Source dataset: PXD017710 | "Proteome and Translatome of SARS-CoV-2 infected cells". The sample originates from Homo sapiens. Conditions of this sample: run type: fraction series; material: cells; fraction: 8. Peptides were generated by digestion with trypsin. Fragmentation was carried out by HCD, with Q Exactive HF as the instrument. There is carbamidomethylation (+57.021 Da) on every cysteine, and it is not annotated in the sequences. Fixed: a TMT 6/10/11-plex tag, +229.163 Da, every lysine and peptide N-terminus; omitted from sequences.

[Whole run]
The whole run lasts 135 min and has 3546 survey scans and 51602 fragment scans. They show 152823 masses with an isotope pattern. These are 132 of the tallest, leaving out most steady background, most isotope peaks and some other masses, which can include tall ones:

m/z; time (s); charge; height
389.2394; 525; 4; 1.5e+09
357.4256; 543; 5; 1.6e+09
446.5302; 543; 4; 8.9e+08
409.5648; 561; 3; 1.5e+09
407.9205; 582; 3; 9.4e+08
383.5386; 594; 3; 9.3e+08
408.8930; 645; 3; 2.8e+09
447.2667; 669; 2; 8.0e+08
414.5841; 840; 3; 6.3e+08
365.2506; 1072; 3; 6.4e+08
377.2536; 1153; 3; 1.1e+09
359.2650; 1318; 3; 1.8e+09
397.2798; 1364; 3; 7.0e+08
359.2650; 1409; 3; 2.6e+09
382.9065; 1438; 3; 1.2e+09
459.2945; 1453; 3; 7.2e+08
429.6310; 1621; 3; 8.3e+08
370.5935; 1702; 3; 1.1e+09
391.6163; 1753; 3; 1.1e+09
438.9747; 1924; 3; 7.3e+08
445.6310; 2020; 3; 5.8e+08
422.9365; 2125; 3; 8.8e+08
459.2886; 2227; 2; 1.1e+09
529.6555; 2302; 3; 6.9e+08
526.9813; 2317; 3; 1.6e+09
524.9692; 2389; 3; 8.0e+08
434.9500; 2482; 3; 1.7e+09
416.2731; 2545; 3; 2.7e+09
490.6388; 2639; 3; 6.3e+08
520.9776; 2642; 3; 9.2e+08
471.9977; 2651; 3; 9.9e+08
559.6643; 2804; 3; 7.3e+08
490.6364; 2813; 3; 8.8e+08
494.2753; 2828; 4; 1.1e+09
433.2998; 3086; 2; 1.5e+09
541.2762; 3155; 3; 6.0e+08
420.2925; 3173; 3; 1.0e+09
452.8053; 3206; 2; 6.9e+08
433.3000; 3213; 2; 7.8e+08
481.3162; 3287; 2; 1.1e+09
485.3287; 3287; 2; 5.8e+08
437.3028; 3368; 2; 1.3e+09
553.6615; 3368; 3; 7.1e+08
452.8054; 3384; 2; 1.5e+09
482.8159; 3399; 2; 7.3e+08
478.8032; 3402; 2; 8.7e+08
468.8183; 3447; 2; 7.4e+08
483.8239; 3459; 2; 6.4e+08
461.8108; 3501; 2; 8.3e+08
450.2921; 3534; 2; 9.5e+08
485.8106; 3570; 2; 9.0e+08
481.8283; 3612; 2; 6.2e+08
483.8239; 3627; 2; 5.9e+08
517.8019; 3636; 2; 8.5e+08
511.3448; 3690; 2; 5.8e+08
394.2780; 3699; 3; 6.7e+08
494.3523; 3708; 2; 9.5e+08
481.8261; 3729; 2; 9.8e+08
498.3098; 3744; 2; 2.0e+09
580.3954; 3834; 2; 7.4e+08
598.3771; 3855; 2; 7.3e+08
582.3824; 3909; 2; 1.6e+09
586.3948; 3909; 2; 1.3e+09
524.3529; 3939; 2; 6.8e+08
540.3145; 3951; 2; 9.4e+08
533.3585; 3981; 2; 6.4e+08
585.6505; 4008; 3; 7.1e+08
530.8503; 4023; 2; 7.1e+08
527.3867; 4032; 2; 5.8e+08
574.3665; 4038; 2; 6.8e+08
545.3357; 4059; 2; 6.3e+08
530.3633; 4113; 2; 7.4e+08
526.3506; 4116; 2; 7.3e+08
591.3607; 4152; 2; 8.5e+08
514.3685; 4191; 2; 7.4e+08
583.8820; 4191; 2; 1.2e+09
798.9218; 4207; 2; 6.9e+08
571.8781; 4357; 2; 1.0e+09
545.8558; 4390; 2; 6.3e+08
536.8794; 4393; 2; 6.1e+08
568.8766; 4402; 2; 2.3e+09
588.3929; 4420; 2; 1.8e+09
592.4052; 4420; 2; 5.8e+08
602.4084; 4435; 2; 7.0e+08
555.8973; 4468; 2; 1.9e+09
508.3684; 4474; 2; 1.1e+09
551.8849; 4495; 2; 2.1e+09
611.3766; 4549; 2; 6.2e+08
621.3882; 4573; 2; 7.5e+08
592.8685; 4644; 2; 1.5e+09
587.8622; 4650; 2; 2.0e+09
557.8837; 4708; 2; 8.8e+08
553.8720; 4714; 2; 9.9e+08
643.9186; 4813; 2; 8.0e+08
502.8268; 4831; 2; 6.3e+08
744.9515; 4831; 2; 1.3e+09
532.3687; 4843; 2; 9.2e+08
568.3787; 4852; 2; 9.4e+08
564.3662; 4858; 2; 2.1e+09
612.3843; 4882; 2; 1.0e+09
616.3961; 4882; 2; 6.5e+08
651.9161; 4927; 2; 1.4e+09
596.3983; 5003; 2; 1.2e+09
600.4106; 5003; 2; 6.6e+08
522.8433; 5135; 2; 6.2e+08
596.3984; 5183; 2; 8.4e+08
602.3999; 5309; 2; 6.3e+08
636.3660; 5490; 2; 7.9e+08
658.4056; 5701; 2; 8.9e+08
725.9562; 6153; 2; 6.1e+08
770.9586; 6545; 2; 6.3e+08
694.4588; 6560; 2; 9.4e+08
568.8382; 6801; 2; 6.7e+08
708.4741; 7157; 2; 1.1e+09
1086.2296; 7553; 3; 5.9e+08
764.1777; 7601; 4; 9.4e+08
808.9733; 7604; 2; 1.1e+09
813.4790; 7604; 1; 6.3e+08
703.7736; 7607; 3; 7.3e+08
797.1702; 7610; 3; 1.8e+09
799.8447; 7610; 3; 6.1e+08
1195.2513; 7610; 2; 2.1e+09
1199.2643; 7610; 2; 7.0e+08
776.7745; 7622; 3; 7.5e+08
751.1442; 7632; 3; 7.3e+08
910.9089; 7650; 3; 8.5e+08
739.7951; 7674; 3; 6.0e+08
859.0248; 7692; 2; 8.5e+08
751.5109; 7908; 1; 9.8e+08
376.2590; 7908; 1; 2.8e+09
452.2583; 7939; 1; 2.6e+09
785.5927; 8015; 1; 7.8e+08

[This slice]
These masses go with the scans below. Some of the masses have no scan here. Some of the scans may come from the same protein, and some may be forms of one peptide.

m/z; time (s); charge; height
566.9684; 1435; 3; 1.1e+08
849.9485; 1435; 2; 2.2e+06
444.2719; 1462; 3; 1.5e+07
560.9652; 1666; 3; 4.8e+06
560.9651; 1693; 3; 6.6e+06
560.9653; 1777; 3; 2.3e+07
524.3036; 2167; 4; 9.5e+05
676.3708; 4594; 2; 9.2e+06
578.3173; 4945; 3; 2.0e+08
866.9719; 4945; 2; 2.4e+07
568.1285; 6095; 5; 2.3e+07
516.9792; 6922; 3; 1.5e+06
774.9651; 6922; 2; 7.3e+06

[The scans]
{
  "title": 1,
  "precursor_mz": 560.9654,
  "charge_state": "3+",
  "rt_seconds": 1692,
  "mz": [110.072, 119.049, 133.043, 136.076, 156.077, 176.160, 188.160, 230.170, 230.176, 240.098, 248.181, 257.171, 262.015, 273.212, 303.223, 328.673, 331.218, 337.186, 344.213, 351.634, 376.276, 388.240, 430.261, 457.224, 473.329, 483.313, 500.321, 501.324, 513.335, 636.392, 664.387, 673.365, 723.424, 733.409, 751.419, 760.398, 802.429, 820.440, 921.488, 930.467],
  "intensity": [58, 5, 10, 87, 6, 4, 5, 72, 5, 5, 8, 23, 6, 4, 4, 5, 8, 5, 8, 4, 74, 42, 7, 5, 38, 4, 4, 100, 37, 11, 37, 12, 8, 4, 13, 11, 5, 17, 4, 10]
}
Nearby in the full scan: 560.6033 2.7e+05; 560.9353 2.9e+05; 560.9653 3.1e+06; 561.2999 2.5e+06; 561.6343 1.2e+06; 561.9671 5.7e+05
Proposed sequence: TGIYSS(-18.01)TSCHK 0.85; alternatively none of these 0.15
Protein: Pro-cathepsin H (CTSH, P09668)
Peaks accounted for: {"501.324": "b3", "136.076": "imm. Y", "376.276": "y1", "230.170": "whole tag", "110.072": "imm. H", "388.240": "b2", "473.329": "a3", "513.335": "y2", "664.387": "b4", "257.171": "y2²⁺", "820.440": "b6", "751.419": "b5", "673.365": "y3", "636.392": "a4", "760.398": "y4", "133.043": "imm. C(cam)", "930.467": "y6", "331.218": "b1", "723.424": "a5", "457.224": "y6-NH3²⁺", "802.429": "b6-H2O", "337.186": "y3²⁺", "328.673": "y3-NH3²⁺", "733.409": "b5-H2O", "921.488": "b7", "303.223": "a1", "483.313": "b3-H2O"}

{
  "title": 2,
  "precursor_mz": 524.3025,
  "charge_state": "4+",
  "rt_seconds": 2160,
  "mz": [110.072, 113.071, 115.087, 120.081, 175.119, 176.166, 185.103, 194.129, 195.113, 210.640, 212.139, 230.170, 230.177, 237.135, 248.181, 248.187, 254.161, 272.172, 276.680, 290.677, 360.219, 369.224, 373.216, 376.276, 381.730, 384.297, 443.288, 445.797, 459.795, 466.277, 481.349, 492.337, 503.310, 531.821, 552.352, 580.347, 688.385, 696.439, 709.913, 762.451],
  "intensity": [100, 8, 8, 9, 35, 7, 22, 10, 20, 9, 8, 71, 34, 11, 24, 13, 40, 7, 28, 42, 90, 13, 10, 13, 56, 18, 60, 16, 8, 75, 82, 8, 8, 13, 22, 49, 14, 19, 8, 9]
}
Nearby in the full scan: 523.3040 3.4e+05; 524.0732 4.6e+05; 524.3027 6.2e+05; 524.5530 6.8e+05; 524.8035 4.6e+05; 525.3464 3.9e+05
Proposed sequence: KSPFSGPTDPRPPPR 0.99
Protein: Transcription factor p65 (RELA, Q04206)
Peaks accounted for: {"360.219": "y6²⁺", "466.277": "y4", "230.170": "whole tag", "580.347": "b7²⁺", "254.161": "y2-H2O", "175.119": "y1", "688.385": "b9²⁺", "369.224": "y3", "531.821": "b6²⁺", "120.081": "imm. F", "459.795": "b4²⁺", "503.310": "b5²⁺", "272.172": "y2"}

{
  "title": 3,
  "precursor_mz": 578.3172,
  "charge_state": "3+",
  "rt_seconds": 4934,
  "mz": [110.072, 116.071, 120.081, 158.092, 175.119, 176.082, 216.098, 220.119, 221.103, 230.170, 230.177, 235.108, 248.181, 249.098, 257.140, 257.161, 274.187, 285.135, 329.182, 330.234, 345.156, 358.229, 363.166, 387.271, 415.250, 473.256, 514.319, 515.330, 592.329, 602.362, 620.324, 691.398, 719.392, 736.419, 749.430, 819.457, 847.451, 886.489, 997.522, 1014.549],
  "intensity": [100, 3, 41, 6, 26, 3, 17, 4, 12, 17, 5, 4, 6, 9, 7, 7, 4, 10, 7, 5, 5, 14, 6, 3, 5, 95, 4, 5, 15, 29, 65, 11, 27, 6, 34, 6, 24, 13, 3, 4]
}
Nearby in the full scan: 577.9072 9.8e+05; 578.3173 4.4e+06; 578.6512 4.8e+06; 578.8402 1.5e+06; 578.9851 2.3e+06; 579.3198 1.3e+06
Proposed sequence: QDFVQHFSQIVR 0.99
Protein: Farnesyl pyrophosphate synthase (FDPS, P14324)
Peaks accounted for: {"110.072": "imm. H", "473.256": "b2", "620.324": "b3", "120.081": "imm. F", "749.430": "y6", "602.362": "y5", "719.392": "b4", "175.119": "y1", "847.451": "b5", "230.170": "whole tag", "216.098": "int(SQ)", "592.329": "a3", "358.229": "b1", "886.489": "y7", "691.398": "a4", "285.135": "int(HF)", "257.140": "int(HF-CO)", "329.182": "int(SQI)", "257.161": "y2-NH3", "363.166": "int(FSQ)", "158.092": "y1-NH3", "819.457": "a5", "345.156": "int(FSQ-H2O)", "515.330": "y4", "330.234": "a1", "274.187": "y2", "1014.549": "y8", "235.108": "int(FS)", "387.271": "y3", "997.522": "y8-NH3"}

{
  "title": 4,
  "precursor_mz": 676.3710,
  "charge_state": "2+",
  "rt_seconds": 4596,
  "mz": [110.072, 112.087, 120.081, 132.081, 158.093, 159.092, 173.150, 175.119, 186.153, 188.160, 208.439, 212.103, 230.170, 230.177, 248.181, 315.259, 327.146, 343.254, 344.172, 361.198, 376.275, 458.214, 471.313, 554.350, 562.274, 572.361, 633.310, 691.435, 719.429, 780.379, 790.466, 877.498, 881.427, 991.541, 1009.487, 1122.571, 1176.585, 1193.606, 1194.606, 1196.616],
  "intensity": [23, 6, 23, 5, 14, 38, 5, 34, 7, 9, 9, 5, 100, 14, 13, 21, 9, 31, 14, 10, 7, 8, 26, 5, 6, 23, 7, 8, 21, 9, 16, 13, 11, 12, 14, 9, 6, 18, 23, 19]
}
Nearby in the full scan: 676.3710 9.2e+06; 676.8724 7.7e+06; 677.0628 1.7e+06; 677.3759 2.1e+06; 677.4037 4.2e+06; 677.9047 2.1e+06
Proposed sequence: LQTFASNWR 0.99
Protein: Pro-cathepsin H (CTSH, P09668)
Peaks accounted for: {"230.170": "whole tag", "159.092": "imm. W", "175.119": "y1", "343.254": "b1", "471.313": "b2", "572.361": "b3", "120.081": "imm. F", "719.429": "b4", "315.259": "a1", "790.466": "b5", "158.093": "y1-NH3", "1009.487": "y8", "344.172": "y2-NH3", "877.498": "b6", "991.541": "b7", "881.427": "y7", "361.198": "y2", "780.379": "y6", "691.435": "a4", "458.214": "y3-NH3", "633.310": "y5", "112.087": "imm. R-NH3", "562.274": "y4", "554.350": "b3-H2O"}

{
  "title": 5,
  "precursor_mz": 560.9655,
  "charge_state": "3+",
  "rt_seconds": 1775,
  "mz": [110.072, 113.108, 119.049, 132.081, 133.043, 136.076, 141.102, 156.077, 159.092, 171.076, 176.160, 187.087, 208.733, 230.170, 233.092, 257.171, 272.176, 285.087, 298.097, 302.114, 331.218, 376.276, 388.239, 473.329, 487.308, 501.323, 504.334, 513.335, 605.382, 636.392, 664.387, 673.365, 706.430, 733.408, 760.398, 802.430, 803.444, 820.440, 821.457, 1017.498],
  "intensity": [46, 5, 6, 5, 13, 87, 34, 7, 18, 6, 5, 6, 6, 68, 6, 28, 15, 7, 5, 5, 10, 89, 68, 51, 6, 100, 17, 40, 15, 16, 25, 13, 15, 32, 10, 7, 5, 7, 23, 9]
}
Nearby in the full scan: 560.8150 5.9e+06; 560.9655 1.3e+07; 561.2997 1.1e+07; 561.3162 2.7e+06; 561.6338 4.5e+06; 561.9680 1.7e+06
The same precursor as scan 1. A modification may sit on another residue here, which would move the fragments between the two sites. The peaks in common include that scan's b3, b4, b6, y1, y2, y2²⁺, y3 and y4.
Proposed sequence: TGIYS(-18.01)STSCHK 0.60; alternatively TGIYSS(-18.01)TSCHK 0.25
The site of the modification is ambiguous.
Protein: Pro-cathepsin H (CTSH, P09668)
Peaks accounted for (best match): {"501.323": "b3", "376.276": "y1", "136.076": "imm. Y", "230.170": "whole tag", "388.239": "b2", "473.329": "a3", "110.072": "imm. H", "513.335": "y2", "733.408": "b5", "257.171": "y2²⁺", "664.387": "b4", "636.392": "a4", "673.365": "y3", "133.043": "imm. C(cam)", "760.398": "y4", "331.218": "b1", "1017.498": "y7", "820.440": "b6", "802.430": "b6-H2O", "233.092": "int(YS(-18.01))", "298.097": "int(CH)"}

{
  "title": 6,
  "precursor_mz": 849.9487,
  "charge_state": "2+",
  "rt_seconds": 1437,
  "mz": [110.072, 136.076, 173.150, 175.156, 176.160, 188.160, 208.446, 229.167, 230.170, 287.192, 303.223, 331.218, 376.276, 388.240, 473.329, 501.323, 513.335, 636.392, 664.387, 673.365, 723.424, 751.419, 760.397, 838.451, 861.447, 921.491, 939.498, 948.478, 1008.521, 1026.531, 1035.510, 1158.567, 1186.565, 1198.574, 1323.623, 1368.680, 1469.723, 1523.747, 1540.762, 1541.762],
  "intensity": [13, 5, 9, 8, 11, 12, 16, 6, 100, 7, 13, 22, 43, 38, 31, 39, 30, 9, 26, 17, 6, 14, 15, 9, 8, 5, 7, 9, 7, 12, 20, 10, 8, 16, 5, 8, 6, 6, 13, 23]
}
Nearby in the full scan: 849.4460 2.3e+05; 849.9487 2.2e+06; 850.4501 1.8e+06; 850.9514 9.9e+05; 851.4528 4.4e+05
Against scan 1, this peptide measures about 18.01 Da heavier. Recurring here: that scan's b2, b3, b4, b5, y1, y2, y3 and y4. Shifted by that mass: scan 1's b6 to 838.451, b7 to 939.498, y6 to 948.478.
Proposed sequence: TGIYSSTSCHK 0.99
Protein: Pro-cathepsin H (CTSH, P09668)
Peaks accounted for: {"230.170": "whole tag", "376.276": "y1", "501.323": "b3", "388.240": "b2", "473.329": "a3", "513.335": "y2", "664.387": "b4", "331.218": "b1", "1035.510": "y7", "673.365": "y3", "1198.574": "y8", "760.397": "y4", "751.419": "b5", "110.072": "imm. H", "303.223": "a1", "1026.531": "b8", "1158.567": "a9", "838.451": "b6", "948.478": "y6", "636.392": "a4", "861.447": "y5", "1186.565": "b9", "1368.680": "y10", "939.498": "b7", "1008.521": "b8-H2O", "723.424": "a5", "136.076": "imm. Y", "1323.623": "b10", "921.491": "b7-H2O"}

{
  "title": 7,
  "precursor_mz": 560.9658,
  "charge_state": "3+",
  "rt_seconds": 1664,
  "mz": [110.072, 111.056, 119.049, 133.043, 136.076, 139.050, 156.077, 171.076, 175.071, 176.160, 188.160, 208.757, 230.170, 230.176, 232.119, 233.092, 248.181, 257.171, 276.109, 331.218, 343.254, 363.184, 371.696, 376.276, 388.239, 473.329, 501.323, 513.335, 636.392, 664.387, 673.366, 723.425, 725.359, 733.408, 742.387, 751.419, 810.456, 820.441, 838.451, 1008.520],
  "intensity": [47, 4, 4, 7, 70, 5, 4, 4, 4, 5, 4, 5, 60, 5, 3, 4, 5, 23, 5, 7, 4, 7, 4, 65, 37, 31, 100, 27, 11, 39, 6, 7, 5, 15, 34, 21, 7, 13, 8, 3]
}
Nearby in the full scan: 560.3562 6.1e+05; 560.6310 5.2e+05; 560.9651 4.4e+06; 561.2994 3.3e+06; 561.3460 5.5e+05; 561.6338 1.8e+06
Same precursor as scan 1 and at about the same time. A modification may sit on another residue here, which would move the fragments between the two sites. The peaks in common include that scan's b2, b3, b4, b5, y1, y2, y2²⁺ and y3.
Proposed sequence: TGIYSSTS(-18.01)CHK 0.90
Protein: Pro-cathepsin H (CTSH, P09668)
Peaks accounted for: {"501.323": "b3", "136.076": "imm. Y", "376.276": "y1", "230.170": "whole tag", "110.072": "imm. H", "664.387": "b4", "388.239": "b2", "742.387": "y4", "473.329": "a3", "513.335": "y2", "257.171": "y2²⁺", "751.419": "b5", "733.408": "b5-H2O", "820.441": "b6-H2O", "636.392": "a4", "838.451": "b6", "363.184": "y4-NH3²⁺", "723.425": "a5", "331.218": "b1", "810.456": "a6", "133.043": "imm. C(cam)", "673.366": "y3", "725.359": "y4-NH3", "175.071": "int(SS)", "171.076": "int(TS(-18.01))", "371.696": "y4²⁺", "1008.520": "b8"}

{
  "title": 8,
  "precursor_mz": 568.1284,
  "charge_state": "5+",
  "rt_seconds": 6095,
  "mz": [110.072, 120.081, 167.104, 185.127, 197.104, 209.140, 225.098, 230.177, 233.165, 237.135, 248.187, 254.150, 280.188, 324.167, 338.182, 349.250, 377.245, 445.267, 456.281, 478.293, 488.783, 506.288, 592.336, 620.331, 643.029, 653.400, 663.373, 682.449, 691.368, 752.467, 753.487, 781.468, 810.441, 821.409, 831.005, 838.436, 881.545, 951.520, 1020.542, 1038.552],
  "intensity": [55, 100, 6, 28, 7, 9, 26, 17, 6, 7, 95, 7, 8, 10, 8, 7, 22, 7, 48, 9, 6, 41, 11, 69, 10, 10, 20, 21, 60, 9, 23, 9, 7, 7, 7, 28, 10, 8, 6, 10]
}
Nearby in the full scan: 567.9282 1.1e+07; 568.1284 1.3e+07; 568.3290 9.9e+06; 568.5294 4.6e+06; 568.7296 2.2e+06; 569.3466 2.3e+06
Proposed sequence: unknown

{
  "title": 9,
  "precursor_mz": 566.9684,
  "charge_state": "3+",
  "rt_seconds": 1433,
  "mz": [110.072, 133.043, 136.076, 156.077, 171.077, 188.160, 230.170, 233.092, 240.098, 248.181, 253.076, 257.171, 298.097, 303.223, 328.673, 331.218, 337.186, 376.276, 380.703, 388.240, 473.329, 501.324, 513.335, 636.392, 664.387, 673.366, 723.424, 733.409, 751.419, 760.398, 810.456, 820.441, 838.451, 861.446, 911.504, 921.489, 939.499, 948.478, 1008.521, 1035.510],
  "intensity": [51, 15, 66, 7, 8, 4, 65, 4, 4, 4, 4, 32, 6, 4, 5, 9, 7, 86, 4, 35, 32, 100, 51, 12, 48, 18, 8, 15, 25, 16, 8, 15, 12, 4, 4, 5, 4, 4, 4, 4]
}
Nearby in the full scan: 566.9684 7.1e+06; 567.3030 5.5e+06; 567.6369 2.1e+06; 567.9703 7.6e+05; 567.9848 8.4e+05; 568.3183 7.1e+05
Same neutral mass as scan 6, at another charge and at about the same time. Shared peaks include that scan's b7, y1, y2, y3, y4, y5, y6 and y7.
Proposed sequence: TGIYSSTSCHK 0.99
Protein: Pro-cathepsin H (CTSH, P09668)
Peaks accounted for: {"501.324": "b3", "376.276": "y1", "136.076": "imm. Y", "230.170": "whole tag", "513.335": "y2", "110.072": "imm. H", "664.387": "b4", "388.240": "b2", "473.329": "a3", "257.171": "y2²⁺", "751.419": "b5", "673.366": "y3", "760.398": "y4", "820.441": "b6-H2O", "133.043": "imm. C(cam)", "733.409": "b5-H2O", "838.451": "b6", "636.392": "a4", "331.218": "b1", "810.456": "a6", "723.424": "a5", "337.186": "y3²⁺", "298.097": "int(CH)", "328.673": "y3-NH3²⁺", "921.489": "b7-H2O", "939.499": "b7", "1008.521": "b8-H2O", "861.446": "y5", "380.703": "y4²⁺", "911.504": "a7", "303.223": "a1", "1035.510": "y7", "948.478": "y6"}

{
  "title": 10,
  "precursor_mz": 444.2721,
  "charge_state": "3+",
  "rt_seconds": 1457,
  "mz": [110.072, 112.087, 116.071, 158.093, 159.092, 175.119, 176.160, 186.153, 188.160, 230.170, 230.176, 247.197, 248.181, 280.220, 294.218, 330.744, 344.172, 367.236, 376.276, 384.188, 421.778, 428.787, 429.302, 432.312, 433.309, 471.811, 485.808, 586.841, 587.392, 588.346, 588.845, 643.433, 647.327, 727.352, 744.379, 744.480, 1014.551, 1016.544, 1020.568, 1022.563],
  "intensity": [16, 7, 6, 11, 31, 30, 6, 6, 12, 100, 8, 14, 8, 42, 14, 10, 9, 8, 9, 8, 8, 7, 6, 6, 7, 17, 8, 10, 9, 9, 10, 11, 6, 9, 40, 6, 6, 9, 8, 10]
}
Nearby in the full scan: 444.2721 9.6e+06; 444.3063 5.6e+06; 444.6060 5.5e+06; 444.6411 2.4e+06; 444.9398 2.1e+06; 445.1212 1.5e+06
Proposed sequence: KPTGQWR 0.99
Protein: Coiled-coil domain-containing protein 9 (CCDC9, Q9Y3X0)
Peaks accounted for: {"230.170": "whole tag", "744.379": "y6", "159.092": "imm. W", "175.119": "y1", "294.218": "b1²⁺", "158.093": "y1-NH3", "727.352": "y6-NH3", "344.172": "y2-NH3", "421.778": "b4²⁺", "485.808": "b5²⁺", "384.188": "int(PTGQ)", "112.087": "imm. R-NH3", "647.327": "y5"}

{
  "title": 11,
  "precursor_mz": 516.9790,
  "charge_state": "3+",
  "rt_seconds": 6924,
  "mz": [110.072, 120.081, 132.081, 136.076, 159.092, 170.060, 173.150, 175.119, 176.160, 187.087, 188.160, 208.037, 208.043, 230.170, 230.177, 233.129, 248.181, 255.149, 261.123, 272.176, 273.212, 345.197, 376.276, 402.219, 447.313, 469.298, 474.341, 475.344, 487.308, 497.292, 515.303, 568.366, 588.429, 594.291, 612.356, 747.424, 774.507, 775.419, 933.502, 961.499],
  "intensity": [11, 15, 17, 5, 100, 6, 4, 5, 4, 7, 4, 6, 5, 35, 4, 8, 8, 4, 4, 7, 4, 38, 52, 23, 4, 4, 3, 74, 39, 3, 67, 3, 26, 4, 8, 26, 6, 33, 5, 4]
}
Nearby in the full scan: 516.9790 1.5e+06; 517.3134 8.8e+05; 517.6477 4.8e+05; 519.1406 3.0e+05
Proposed sequence: N(+0.98)GIPYWIVK 0.99
Protein: Pro-cathepsin H (CTSH, P09668)
Peaks accounted for: {"159.092": "imm. W", "475.344": "y2", "515.303": "b3", "376.276": "y1", "487.308": "a3", "345.197": "b1", "230.170": "whole tag", "775.419": "b5", "747.424": "a5", "588.429": "y3", "402.219": "b2", "612.356": "b4", "233.129": "int(PY-CO)", "774.507": "y4", "136.076": "imm. Y", "933.502": "a6", "961.499": "b6", "261.123": "int(PY)", "497.292": "b3-H2O"}

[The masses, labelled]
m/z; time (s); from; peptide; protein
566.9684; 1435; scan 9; TGIYSSTSCHK; CTSH
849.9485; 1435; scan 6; TGIYSSTSCHK; CTSH
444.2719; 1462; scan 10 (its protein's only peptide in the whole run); KPTGQWR; CCDC9 (rests on one peptide)
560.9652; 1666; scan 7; TGIYSSTS(-18.01)CHK; CTSH
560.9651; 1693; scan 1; TGIYSS(-18.01)TSCHK; CTSH
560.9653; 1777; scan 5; TGIYS(-18.01)STSCHK (site uncertain); CTSH
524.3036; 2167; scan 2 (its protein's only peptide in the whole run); KSPFSGPTDPRPPPR; RELA (rests on one peptide)
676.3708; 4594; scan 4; LQTFASNWR; CTSH
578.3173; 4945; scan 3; QDFVQHFSQIVR; FDPS
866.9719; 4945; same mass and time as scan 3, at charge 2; QDFVQHFSQIVR; FDPS
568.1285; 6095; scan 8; unknown; -
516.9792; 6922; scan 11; N(+0.98)GIPYWIVK; CTSH
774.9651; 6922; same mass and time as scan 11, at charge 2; N(+0.98)GIPYWIVK; CTSH

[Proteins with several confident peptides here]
- Scans 1, 4, 5, 6, 7, 9 and 11: 3 peptides of Pro-cathepsin H (CTSH, P09668). These scans cover residues 55-63, 264-274 and 292-300 of its 335 residues.